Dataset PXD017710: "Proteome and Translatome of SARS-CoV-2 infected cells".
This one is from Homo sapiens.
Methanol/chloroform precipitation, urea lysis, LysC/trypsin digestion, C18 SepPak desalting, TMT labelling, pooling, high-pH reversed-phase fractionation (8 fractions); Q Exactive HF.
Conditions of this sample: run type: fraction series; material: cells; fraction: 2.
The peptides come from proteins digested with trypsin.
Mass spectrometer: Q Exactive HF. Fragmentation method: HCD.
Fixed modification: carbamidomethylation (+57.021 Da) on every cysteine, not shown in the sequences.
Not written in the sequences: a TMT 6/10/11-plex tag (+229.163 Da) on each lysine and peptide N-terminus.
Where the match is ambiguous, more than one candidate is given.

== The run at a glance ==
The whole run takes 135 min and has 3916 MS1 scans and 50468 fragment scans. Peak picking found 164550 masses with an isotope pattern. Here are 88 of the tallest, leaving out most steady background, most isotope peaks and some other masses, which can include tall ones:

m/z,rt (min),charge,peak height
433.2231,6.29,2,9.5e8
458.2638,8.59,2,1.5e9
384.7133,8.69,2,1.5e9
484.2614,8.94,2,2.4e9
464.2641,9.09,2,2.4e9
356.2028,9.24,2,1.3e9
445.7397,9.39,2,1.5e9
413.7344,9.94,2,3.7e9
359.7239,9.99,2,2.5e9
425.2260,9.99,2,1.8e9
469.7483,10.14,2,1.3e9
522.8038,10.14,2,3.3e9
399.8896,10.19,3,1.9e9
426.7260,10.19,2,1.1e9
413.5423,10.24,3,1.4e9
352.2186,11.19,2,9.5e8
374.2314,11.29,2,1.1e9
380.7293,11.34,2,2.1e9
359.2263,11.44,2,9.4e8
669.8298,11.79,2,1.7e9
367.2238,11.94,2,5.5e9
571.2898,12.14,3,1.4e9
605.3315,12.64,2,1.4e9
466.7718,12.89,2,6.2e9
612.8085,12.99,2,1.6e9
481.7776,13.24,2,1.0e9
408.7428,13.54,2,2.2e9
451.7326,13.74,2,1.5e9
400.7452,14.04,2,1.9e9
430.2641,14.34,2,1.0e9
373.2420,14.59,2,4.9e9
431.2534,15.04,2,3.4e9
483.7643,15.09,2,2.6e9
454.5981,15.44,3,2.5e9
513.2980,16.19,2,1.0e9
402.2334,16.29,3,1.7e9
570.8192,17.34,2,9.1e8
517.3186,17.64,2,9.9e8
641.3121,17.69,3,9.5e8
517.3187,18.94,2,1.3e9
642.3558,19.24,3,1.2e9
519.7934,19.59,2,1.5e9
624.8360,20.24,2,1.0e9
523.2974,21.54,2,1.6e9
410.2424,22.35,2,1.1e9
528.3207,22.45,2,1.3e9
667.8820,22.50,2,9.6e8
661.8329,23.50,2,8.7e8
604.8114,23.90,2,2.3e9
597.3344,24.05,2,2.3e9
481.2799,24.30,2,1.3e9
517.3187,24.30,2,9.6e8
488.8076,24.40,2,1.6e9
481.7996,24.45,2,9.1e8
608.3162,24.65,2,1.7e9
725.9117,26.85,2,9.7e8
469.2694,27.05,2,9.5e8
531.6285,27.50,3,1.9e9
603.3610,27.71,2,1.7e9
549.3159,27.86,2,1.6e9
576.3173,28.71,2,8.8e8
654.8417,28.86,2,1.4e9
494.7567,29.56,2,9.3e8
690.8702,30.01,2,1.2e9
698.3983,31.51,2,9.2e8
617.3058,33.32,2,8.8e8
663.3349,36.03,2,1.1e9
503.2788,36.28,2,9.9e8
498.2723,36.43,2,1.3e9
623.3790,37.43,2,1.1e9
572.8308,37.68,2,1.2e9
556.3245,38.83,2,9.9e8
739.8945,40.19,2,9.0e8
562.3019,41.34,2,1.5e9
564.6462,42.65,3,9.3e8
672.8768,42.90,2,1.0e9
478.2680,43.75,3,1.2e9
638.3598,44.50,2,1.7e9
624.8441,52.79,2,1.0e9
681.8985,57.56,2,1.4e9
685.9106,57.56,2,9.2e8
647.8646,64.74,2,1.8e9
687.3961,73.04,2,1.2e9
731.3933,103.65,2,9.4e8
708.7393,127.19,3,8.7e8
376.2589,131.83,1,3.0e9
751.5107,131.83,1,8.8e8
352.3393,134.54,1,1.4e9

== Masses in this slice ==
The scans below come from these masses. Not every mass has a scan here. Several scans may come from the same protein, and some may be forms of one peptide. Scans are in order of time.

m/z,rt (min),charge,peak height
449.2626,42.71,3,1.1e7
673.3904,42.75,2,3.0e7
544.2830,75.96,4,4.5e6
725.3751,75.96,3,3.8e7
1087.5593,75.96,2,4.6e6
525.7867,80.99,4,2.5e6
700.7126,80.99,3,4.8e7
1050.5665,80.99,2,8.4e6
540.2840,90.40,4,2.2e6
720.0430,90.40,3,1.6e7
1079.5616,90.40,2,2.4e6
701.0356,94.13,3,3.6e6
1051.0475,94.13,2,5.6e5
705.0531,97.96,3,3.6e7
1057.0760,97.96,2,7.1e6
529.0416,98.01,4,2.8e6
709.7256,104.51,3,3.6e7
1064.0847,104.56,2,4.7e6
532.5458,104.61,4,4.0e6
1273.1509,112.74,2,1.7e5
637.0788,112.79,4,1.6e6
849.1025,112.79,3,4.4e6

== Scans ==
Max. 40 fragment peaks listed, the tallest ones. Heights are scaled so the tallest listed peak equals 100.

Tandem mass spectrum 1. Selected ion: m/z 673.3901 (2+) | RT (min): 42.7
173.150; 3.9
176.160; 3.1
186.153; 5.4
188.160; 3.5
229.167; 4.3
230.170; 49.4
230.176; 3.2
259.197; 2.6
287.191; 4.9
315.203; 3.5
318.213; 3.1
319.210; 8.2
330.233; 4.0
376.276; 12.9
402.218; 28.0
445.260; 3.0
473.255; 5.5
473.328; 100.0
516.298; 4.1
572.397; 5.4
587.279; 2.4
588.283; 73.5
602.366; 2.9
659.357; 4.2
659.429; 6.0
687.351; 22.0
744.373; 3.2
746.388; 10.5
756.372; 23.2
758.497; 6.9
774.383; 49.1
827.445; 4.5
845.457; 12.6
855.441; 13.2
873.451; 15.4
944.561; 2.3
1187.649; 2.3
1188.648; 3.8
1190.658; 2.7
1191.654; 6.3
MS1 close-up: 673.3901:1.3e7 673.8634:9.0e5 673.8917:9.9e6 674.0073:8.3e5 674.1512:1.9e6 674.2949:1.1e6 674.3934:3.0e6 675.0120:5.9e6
Top hit: GDADVSVPK (confidence 99%)
Source protein: Neuroblast differentiation-associated protein AHNAK (AHNAK, Q09666)
Peak annotations:
173.150; 3.9 none
176.160; 3.1 none
186.153; 5.4 none
188.160; 3.5 none
229.167; 4.3 none
230.170; 49.4 tag ion
230.176; 3.2 none
259.197; 2.6 a1
287.191; 4.9 b1
315.203; 3.5 none
318.213; 3.1 none
319.210; 8.2 none
330.233; 4.0 none
376.276; 12.9 y1
402.218; 28.0 b2
445.260; 3.0 a3
473.255; 5.5 b3
473.328; 100.0 y2
516.298; 4.1 none
572.397; 5.4 y3
587.279; 2.4 none
588.283; 73.5 b4
602.366; 2.9 none
659.357; 4.2 a5
659.429; 6.0 y4
687.351; 22.0 b5
744.373; 3.2 none
746.388; 10.5 a6
756.372; 23.2 b6-H2O
758.497; 6.9 y5
774.383; 49.1 b6
827.445; 4.5 none
845.457; 12.6 a7
855.441; 13.2 b7-H2O
873.451; 15.4 b7
944.561; 2.3 y7
1187.649; 2.3 none
1188.648; 3.8 none
1190.658; 2.7 none
1191.654; 6.3 none

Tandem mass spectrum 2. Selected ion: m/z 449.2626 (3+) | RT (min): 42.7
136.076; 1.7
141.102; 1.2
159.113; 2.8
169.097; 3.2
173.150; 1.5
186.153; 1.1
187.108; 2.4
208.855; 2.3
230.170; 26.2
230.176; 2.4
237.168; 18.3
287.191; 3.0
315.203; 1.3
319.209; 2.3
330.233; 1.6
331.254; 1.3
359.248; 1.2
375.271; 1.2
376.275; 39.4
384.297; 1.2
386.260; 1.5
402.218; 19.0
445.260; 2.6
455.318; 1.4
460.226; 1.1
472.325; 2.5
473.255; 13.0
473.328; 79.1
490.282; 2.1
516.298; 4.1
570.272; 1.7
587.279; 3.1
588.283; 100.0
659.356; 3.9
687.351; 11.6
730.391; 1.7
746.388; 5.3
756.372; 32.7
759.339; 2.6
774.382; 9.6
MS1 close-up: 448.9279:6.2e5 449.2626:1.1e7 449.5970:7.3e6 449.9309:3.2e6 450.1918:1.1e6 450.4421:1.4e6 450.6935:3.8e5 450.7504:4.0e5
The same neutral mass as scan 1, in a different charge state and at about the same time. The peaks in common include that scan's b1, b2, b3, b4, b5, b6, y1 and y2.
Top hit: GDADVSVPK (confidence 99%)
Source protein: Neuroblast differentiation-associated protein AHNAK (AHNAK, Q09666)
Peak annotations:
136.076; 1.7 none
141.102; 1.2 none
159.113; 2.8 int(VS-CO)
169.097; 3.2 int(VS-H2O)
173.150; 1.5 none
186.153; 1.1 none
187.108; 2.4 int(VS)
208.855; 2.3 none
230.170; 26.2 tag ion
230.176; 2.4 none
237.168; 18.3 y2++
287.191; 3.0 b1
315.203; 1.3 none
319.209; 2.3 none
330.233; 1.6 none
331.254; 1.3 none
359.248; 1.2 y1-NH3
375.271; 1.2 none
376.275; 39.4 y1
384.297; 1.2 none
386.260; 1.5 none
402.218; 19.0 b2
445.260; 2.6 a3
455.318; 1.4 y2-H2O
460.226; 1.1 none
472.325; 2.5 none
473.255; 13.0 b3
473.328; 79.1 y2
490.282; 2.1 none
516.298; 4.1 none
570.272; 1.7 b4-H2O
587.279; 3.1 none
588.283; 100.0 b4
659.356; 3.9 a5
687.351; 11.6 b5
730.391; 1.7 none
746.388; 5.3 a6
756.372; 32.7 b6-H2O
759.339; 2.6 none
774.382; 9.6 b6

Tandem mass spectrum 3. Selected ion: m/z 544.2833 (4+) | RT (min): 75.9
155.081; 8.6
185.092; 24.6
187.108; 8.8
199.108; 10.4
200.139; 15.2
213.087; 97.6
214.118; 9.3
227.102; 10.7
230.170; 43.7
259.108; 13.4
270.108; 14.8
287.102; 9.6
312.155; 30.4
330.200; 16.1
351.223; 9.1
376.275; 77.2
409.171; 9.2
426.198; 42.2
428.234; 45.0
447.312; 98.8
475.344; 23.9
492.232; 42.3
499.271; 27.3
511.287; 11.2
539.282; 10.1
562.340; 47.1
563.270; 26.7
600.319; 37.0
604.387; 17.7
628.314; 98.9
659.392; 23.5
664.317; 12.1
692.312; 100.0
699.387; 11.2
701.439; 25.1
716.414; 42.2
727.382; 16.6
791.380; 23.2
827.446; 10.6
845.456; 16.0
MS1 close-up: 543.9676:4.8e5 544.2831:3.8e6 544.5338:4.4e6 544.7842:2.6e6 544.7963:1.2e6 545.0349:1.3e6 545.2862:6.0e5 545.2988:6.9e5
Top hit: M[Oxidation]DAEVPDVNIEGPDAK (confidence 99%)
Source protein: Neuroblast differentiation-associated protein AHNAK (AHNAK, Q09666)
Peak annotations:
155.081; 8.6 int(GP)
185.092; 24.6 int(PD-CO)
187.108; 8.8 none
199.108; 10.4 none
200.139; 15.2 none
213.087; 97.6 int(PD)
214.118; 9.3 int(VN)
227.102; 10.7 none
230.170; 43.7 tag ion
259.108; 13.4 none
270.108; 14.8 int(GPD)
287.102; 9.6 none
312.155; 30.4 int(VPD)
330.200; 16.1 y4++
351.223; 9.1 none
376.275; 77.2 y1
409.171; 9.2 none
426.198; 42.2 int(PDVN)
428.234; 45.0 b2-CH4SO
447.312; 98.8 y2
475.344; 23.9 none
492.232; 42.3 b2
499.271; 27.3 b3-CH4SO
511.287; 11.2 none
539.282; 10.1 int(PDVNI)
562.340; 47.1 y3
563.270; 26.7 b3
600.319; 37.0 none
604.387; 17.7 none
628.314; 98.9 b4-CH4SO
659.392; 23.5 y4
664.317; 12.1 a4
692.312; 100.0 b4
699.387; 11.2 y5-NH3
701.439; 25.1 none
716.414; 42.2 y5
727.382; 16.6 b5-CH4SO
791.380; 23.2 b5
827.446; 10.6 y6-H2O
845.456; 16.0 y6

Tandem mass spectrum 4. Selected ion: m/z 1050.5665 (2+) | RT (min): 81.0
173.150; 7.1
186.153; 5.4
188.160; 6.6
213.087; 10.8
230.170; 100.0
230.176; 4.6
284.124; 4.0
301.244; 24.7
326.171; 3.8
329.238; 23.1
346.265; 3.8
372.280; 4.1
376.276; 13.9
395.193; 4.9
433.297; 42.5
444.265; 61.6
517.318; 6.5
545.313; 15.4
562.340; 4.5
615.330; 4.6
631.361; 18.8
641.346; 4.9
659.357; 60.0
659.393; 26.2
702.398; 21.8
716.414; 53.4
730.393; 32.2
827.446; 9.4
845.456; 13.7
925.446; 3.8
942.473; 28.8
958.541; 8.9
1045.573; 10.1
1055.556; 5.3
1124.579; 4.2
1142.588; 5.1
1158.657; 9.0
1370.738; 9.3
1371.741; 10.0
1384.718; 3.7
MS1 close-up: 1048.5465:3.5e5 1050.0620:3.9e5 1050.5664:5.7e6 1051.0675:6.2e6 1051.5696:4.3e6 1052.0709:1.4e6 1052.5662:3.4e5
Top hit: VDTNAPDLSLEGPEGK (confidence 99%)
Source protein: Neuroblast differentiation-associated protein AHNAK (AHNAK, Q09666)
Peak annotations:
173.150; 7.1 none
186.153; 5.4 none
188.160; 6.6 none
213.087; 10.8 int(PD)
230.170; 100.0 tag ion
230.176; 4.6 none
284.124; 4.0 int(APD)
301.244; 24.7 a1
326.171; 3.8 int(PDL)
329.238; 23.1 b1
346.265; 3.8 none
372.280; 4.1 none
376.276; 13.9 y1
395.193; 4.9 none
433.297; 42.5 y2
444.265; 61.6 b2
517.318; 6.5 a3
545.313; 15.4 b3
562.340; 4.5 y3
615.330; 4.6 none
631.361; 18.8 a4
641.346; 4.9 b4-H2O
659.357; 60.0 b4
659.393; 26.2 y4
702.398; 21.8 a5
716.414; 53.4 y5
730.393; 32.2 b5
827.446; 9.4 b6
845.456; 13.7 y6
925.446; 3.8 b7-NH3
942.473; 28.8 b7
958.541; 8.9 y7
1045.573; 10.1 y8
1055.556; 5.3 b8
1124.579; 4.2 b9-H2O
1142.588; 5.1 b9
1158.657; 9.0 y9
1370.738; 9.3 y11
1371.741; 10.0 y11 iso1
1384.718; 3.7 b11

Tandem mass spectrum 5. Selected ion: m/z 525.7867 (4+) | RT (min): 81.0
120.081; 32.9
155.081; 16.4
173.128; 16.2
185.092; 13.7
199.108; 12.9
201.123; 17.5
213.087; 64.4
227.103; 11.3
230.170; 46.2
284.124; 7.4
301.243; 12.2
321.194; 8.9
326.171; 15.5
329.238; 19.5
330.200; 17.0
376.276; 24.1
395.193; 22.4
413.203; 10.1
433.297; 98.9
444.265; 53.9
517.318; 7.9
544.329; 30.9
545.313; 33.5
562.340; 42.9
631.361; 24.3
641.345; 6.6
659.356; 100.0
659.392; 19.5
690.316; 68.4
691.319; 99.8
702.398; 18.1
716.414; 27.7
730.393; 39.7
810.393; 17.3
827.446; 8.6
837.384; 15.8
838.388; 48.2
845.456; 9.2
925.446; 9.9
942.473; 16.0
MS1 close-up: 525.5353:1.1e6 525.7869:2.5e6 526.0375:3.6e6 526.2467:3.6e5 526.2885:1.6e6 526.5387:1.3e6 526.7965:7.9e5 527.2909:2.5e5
Same neutral mass as scan 4, at another charge and at about the same time. The peaks in common include scan 4's b6, b7, y1, y2, y3, y4, y5 and y6.
Top hit: VDTNAPDLSLEGPEGK (confidence 99%)
Source protein: Neuroblast differentiation-associated protein AHNAK (AHNAK, Q09666)
Peak annotations:
120.081; 32.9 none
155.081; 16.4 int(GP)
173.128; 16.2 int(LS-CO)
185.092; 13.7 int(PD-CO)
199.108; 12.9 int(PE-CO)
201.123; 17.5 int(LS)
213.087; 64.4 int(PD)
227.103; 11.3 int(PE)
230.170; 46.2 tag ion
284.124; 7.4 int(APD)
301.243; 12.2 a1
321.194; 8.9 y4-H2O++
326.171; 15.5 int(PDL)
329.238; 19.5 b1
330.200; 17.0 y4++
376.276; 24.1 y1
395.193; 22.4 none
413.203; 10.1 int(PDLS)
433.297; 98.9 y2
444.265; 53.9 b2
517.318; 7.9 a3
544.329; 30.9 y3-H2O
545.313; 33.5 b3
562.340; 42.9 y3
631.361; 24.3 a4
641.345; 6.6 b4-H2O
659.356; 100.0 b4
659.392; 19.5 y4
690.316; 68.4 none
691.319; 99.8 none
702.398; 18.1 a5
716.414; 27.7 y5
730.393; 39.7 b5
810.393; 17.3 none
827.446; 8.6 b6
837.384; 15.8 none
838.388; 48.2 none
845.456; 9.2 y6
925.446; 9.9 b7-NH3
942.473; 16.0 b7

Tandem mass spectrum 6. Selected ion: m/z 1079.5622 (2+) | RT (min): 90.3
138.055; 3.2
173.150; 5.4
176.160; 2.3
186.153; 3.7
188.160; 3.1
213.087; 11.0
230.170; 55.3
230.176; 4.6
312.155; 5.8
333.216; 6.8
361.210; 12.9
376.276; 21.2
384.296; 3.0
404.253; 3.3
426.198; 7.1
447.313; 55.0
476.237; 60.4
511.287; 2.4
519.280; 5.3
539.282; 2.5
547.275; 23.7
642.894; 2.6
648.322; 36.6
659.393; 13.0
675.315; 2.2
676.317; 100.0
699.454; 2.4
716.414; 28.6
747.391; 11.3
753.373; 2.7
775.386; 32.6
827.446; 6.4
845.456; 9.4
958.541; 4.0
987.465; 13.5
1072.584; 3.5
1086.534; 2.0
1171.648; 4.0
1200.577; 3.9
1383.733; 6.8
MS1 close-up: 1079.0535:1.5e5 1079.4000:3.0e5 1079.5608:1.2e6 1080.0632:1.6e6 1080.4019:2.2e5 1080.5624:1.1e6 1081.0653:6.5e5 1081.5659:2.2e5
Against scan 3, this peptide measures about 15.99 Da lighter. Shared peaks include scan 3's y1, y2, y4, y5 and y6. Moved by the same mass: that scan's b2 to 476.237, b3 to 547.275, b4 to 676.317, b5 to 775.386.
Top hit: MDAEVPDVNIEGPDAK (confidence 99%)
Source protein: Neuroblast differentiation-associated protein AHNAK (AHNAK, Q09666)
Peak annotations:
138.055; 3.2 none
173.150; 5.4 none
176.160; 2.3 none
186.153; 3.7 none
188.160; 3.1 none
213.087; 11.0 int(PD)
230.170; 55.3 tag ion
230.176; 4.6 none
312.155; 5.8 int(VPD)
333.216; 6.8 a1
361.210; 12.9 b1
376.276; 21.2 y1
384.296; 3.0 none
404.253; 3.3 none
426.198; 7.1 int(PDVN)
447.313; 55.0 y2
476.237; 60.4 b2
511.287; 2.4 none
519.280; 5.3 a3
539.282; 2.5 int(PDVNI)
547.275; 23.7 b3
642.894; 2.6 none
648.322; 36.6 a4
659.393; 13.0 y4
675.315; 2.2 none
676.317; 100.0 b4
699.454; 2.4 none
716.414; 28.6 y5
747.391; 11.3 a5
753.373; 2.7 none
775.386; 32.6 b5
827.446; 6.4 y6-H2O
845.456; 9.4 y6
958.541; 4.0 y7
987.465; 13.5 b7
1072.584; 3.5 y8
1086.534; 2.0 b8
1171.648; 4.0 y9
1200.577; 3.9 b9
1383.733; 6.8 y11

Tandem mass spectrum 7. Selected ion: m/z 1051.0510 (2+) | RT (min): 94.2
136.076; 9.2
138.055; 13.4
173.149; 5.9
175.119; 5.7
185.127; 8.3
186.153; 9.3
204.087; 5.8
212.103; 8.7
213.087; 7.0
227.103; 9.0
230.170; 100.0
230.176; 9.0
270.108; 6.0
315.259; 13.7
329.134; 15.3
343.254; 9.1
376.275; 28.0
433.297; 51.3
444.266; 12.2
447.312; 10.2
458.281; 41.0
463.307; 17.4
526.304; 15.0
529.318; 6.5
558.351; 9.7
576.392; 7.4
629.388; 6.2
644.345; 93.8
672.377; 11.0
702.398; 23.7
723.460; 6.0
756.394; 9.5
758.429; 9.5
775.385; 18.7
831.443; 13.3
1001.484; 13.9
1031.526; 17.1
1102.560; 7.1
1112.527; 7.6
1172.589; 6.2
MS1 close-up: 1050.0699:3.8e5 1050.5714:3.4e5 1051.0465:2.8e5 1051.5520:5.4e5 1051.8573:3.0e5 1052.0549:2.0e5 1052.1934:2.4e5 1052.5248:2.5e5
Top hit: LDADMPEVAVEGPN[Deamidated]GK (confidence 98%)
Source protein: Neuroblast differentiation-associated protein AHNAK (AHNAK, Q09666)
Peak annotations:
136.076; 9.2 none
138.055; 13.4 none
173.149; 5.9 none
175.119; 5.7 none
185.127; 8.3 none
186.153; 9.3 none
204.087; 5.8 none
212.103; 8.7 none
213.087; 7.0 int(PN[Deamidated])
227.103; 9.0 int(PE)
230.170; 100.0 tag ion
230.176; 9.0 none
270.108; 6.0 int(GPN[Deamidated])
315.259; 13.7 a1
329.134; 15.3 none
343.254; 9.1 b1
376.275; 28.0 y1
433.297; 51.3 y2
444.266; 12.2 none
447.312; 10.2 none
458.281; 41.0 b2
463.307; 17.4 none
526.304; 15.0 none
529.318; 6.5 b3
558.351; 9.7 none
576.392; 7.4 none
629.388; 6.2 none
644.345; 93.8 b4
672.377; 11.0 none
702.398; 23.7 y5
723.460; 6.0 none
756.394; 9.5 none
758.429; 9.5 none
775.385; 18.7 b5
831.443; 13.3 y6
1001.484; 13.9 b7
1031.526; 17.1 none
1102.560; 7.1 none
1112.527; 7.6 none
1172.589; 6.2 none

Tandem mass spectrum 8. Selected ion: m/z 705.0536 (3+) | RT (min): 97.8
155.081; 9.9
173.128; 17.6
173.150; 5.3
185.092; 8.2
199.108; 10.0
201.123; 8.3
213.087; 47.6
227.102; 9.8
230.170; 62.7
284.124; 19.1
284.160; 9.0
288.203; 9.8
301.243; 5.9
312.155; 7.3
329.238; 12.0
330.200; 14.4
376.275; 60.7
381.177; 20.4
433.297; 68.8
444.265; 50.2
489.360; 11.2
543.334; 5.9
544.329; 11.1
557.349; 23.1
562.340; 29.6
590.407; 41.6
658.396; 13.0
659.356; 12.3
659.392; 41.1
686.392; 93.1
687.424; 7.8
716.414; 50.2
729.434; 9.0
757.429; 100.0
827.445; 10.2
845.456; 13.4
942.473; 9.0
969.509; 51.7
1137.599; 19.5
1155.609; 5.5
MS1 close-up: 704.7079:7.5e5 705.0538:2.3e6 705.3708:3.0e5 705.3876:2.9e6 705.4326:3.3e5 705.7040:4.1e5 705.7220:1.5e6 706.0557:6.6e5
Top hit: VDIEAPDVSLEGPEGK (confidence 99%)
Source protein: Neuroblast differentiation-associated protein AHNAK (AHNAK, Q09666)
Peak annotations:
155.081; 9.9 int(GP)
173.128; 17.6 int(SL-CO)
173.150; 5.3 none
185.092; 8.2 int(PD-CO)
199.108; 10.0 int(PE-CO)
201.123; 8.3 int(SL)
213.087; 47.6 int(PD)
227.102; 9.8 int(PE)
230.170; 62.7 tag ion
284.124; 19.1 int(APD)
284.160; 9.0 none
288.203; 9.8 none
301.243; 5.9 a1
312.155; 7.3 int(PDV)
329.238; 12.0 b1
330.200; 14.4 y4++
376.275; 60.7 y1
381.177; 20.4 none
433.297; 68.8 y2
444.265; 50.2 b2
489.360; 11.2 none
543.334; 5.9 none
544.329; 11.1 y3-H2O
557.349; 23.1 b3
562.340; 29.6 y3
590.407; 41.6 none
658.396; 13.0 a4
659.356; 12.3 none
659.392; 41.1 y4
686.392; 93.1 b4
687.424; 7.8 none
716.414; 50.2 y5
729.434; 9.0 a5
757.429; 100.0 b5
827.445; 10.2 y6-H2O
845.456; 13.4 y6
942.473; 9.0 none
969.509; 51.7 b7
1137.599; 19.5 b9-H2O
1155.609; 5.5 b9

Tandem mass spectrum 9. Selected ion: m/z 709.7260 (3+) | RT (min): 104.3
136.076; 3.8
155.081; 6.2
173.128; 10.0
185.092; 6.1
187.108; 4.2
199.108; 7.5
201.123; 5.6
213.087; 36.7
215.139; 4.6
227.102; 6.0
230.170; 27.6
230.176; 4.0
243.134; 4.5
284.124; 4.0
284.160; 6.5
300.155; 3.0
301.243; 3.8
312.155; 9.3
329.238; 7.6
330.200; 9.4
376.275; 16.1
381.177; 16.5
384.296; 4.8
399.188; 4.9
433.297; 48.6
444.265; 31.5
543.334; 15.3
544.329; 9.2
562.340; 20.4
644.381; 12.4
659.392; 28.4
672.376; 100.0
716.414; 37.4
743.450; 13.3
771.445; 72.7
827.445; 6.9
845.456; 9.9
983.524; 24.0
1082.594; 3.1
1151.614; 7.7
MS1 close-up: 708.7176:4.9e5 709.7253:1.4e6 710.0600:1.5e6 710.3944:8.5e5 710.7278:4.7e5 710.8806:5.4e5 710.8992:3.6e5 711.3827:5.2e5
Top hit: VDVEVPDVSLEGPEGK (confidence 99%)
Source protein: Neuroblast differentiation-associated protein AHNAK (AHNAK, Q09666)
Peak annotations:
136.076; 3.8 none
155.081; 6.2 int(GP)
173.128; 10.0 int(SL-CO)
185.092; 6.1 int(PD-CO)
187.108; 4.2 int(VS)
199.108; 7.5 int(PE-CO)
201.123; 5.6 int(SL)
213.087; 36.7 int(PD)
215.139; 4.6 int(LE-CO)
227.102; 6.0 int(PE)
230.170; 27.6 tag ion
230.176; 4.0 none
243.134; 4.5 int(LE)
284.124; 4.0 int(EGP)
284.160; 6.5 none
300.155; 3.0 int(LEG)
301.243; 3.8 a1
312.155; 9.3 int(VPD)
329.238; 7.6 b1
330.200; 9.4 y4++
376.275; 16.1 y1
381.177; 16.5 none
384.296; 4.8 none
399.188; 4.9 int(PDVS)
433.297; 48.6 y2
444.265; 31.5 b2
543.334; 15.3 b3
544.329; 9.2 y3-H2O
562.340; 20.4 y3
644.381; 12.4 a4
659.392; 28.4 y4
672.376; 100.0 b4
716.414; 37.4 y5
743.450; 13.3 a5
771.445; 72.7 b5
827.445; 6.9 y6-H2O
845.456; 9.9 y6
983.524; 24.0 b7
1082.594; 3.1 b8
1151.614; 7.7 b9-H2O

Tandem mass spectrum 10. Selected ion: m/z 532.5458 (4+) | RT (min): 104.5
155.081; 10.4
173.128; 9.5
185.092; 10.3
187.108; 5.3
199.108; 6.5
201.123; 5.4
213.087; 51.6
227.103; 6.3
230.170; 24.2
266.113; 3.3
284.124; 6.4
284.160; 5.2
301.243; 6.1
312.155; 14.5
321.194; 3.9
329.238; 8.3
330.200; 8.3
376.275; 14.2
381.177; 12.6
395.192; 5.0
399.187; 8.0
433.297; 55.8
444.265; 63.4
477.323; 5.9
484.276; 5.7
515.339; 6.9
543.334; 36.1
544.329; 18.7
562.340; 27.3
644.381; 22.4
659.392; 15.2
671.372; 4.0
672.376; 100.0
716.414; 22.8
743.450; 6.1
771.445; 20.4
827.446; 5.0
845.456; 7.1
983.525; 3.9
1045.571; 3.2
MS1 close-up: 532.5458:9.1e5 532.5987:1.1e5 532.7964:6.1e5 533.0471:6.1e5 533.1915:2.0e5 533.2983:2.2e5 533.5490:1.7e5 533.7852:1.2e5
The same neutral mass as scan 9, in a different charge state and at about the same time. Shared peaks include scan 9's b7, y1, y2, y3, y4, y4++, y5 and y6.
Top hit: VDVEVPDVSLEGPEGK (confidence 99%)
Source protein: Neuroblast differentiation-associated protein AHNAK (AHNAK, Q09666)
Peak annotations:
155.081; 10.4 int(GP)
173.128; 9.5 int(SL-CO)
185.092; 10.3 int(PD-CO)
187.108; 5.3 int(VS)
199.108; 6.5 int(PE-CO)
201.123; 5.4 int(SL)
213.087; 51.6 int(PD)
227.103; 6.3 int(PE)
230.170; 24.2 tag ion
266.113; 3.3 int(EGP-H2O)
284.124; 6.4 int(EGP)
284.160; 5.2 none
301.243; 6.1 a1
312.155; 14.5 int(VPD)
321.194; 3.9 y4-H2O++
329.238; 8.3 b1
330.200; 8.3 y4++
376.275; 14.2 y1
381.177; 12.6 none
395.192; 5.0 none
399.187; 8.0 int(PDVS)
433.297; 55.8 y2
444.265; 63.4 b2
477.323; 5.9 none
484.276; 5.7 none
515.339; 6.9 a3
543.334; 36.1 b3
544.329; 18.7 y3-H2O
562.340; 27.3 y3
644.381; 22.4 a4
659.392; 15.2 y4
671.372; 4.0 none
672.376; 100.0 b4
716.414; 22.8 y5
743.450; 6.1 a5
771.445; 20.4 b5
827.446; 5.0 y6-H2O
845.456; 7.1 y6
983.525; 3.9 b7
1045.571; 3.2 y8

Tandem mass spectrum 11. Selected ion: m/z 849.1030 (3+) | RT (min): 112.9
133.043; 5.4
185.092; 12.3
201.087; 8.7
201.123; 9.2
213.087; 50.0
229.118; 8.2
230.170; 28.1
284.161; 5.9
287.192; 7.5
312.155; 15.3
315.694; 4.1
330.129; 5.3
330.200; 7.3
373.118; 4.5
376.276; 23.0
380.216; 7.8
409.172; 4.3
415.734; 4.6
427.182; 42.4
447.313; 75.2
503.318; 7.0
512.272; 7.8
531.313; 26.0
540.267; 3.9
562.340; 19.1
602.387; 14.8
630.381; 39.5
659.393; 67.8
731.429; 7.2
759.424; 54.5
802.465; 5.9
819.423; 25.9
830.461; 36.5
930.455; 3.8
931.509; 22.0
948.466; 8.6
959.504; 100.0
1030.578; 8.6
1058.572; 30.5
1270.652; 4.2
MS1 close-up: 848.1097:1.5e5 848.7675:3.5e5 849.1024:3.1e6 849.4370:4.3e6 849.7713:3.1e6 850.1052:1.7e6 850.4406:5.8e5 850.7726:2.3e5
Top hit: GPFVEAEVPDVDLECPDAK (confidence 99%)
Source protein: Neuroblast differentiation-associated protein AHNAK (AHNAK, Q09666)
Peak annotations:
133.043; 5.4 imm C(cam)
185.092; 12.3 int(PD-CO)
201.087; 8.7 int(EA)
201.123; 9.2 int(VE-CO)
213.087; 50.0 int(PD)
229.118; 8.2 int(VE)
230.170; 28.1 tag ion
284.161; 5.9 none
287.192; 7.5 b1
312.155; 15.3 int(VPD)
315.694; 4.1 none
330.129; 5.3 int(EAE)
330.200; 7.3 y4++
373.118; 4.5 int(CPD)
376.276; 23.0 y1
380.216; 7.8 none
409.172; 4.3 none
415.734; 4.6 none
427.182; 42.4 int(PDVD)
447.313; 75.2 y2
503.318; 7.0 a3
512.272; 7.8 none
531.313; 26.0 b3
540.267; 3.9 int(PDVDL)
562.340; 19.1 y3
602.387; 14.8 a4
630.381; 39.5 b4
659.393; 67.8 y4
731.429; 7.2 a5
759.424; 54.5 b5
802.465; 5.9 a6
819.423; 25.9 y5
830.461; 36.5 b6
930.455; 3.8 y6-H2O
931.509; 22.0 a7
948.466; 8.6 y6
959.504; 100.0 b7
1030.578; 8.6 a8
1058.572; 30.5 b8
1270.652; 4.2 b10

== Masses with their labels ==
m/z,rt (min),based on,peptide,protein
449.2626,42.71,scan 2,GDADVSVPK,AHNAK
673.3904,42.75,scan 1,GDADVSVPK,AHNAK
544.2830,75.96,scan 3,M[Oxidation]DAEVPDVNIEGPDAK,AHNAK
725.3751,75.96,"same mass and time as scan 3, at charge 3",M[Oxidation]DAEVPDVNIEGPDAK,AHNAK
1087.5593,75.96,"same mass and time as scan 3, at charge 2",M[Oxidation]DAEVPDVNIEGPDAK,AHNAK
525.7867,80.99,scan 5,VDTNAPDLSLEGPEGK,AHNAK
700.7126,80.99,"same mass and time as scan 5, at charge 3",VDTNAPDLSLEGPEGK,AHNAK
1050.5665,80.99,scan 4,VDTNAPDLSLEGPEGK,AHNAK
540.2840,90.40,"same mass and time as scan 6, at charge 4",MDAEVPDVNIEGPDAK,AHNAK
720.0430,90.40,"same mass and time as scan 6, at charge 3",MDAEVPDVNIEGPDAK,AHNAK
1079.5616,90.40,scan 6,MDAEVPDVNIEGPDAK,AHNAK
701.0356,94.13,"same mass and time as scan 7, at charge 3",LDADMPEVAVEGPN[Deamidated]GK,AHNAK
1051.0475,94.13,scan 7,LDADMPEVAVEGPN[Deamidated]GK,AHNAK
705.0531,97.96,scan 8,VDIEAPDVSLEGPEGK,AHNAK
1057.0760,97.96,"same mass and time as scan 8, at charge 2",VDIEAPDVSLEGPEGK,AHNAK
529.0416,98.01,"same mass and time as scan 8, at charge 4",VDIEAPDVSLEGPEGK,AHNAK
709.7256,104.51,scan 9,VDVEVPDVSLEGPEGK,AHNAK
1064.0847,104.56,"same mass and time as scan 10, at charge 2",VDVEVPDVSLEGPEGK,AHNAK
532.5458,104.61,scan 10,VDVEVPDVSLEGPEGK,AHNAK
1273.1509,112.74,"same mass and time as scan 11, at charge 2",GPFVEAEVPDVDLECPDAK,AHNAK
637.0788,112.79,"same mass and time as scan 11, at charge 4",GPFVEAEVPDVDLECPDAK,AHNAK
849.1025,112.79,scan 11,GPFVEAEVPDVDLECPDAK,AHNAK

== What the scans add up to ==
- Scans 1, 2, 3, 4, 5, 6, 7, 8, 9, 10 and 11: 7 peptides of Neuroblast differentiation-associated protein AHNAK (AHNAK, Q09666). These scans cover residues 1034-1049, 1162-1177, 1290-1305, 1418-1433, 1819-1837, 1871-1879 and 2353-2368 of its 5890 residues.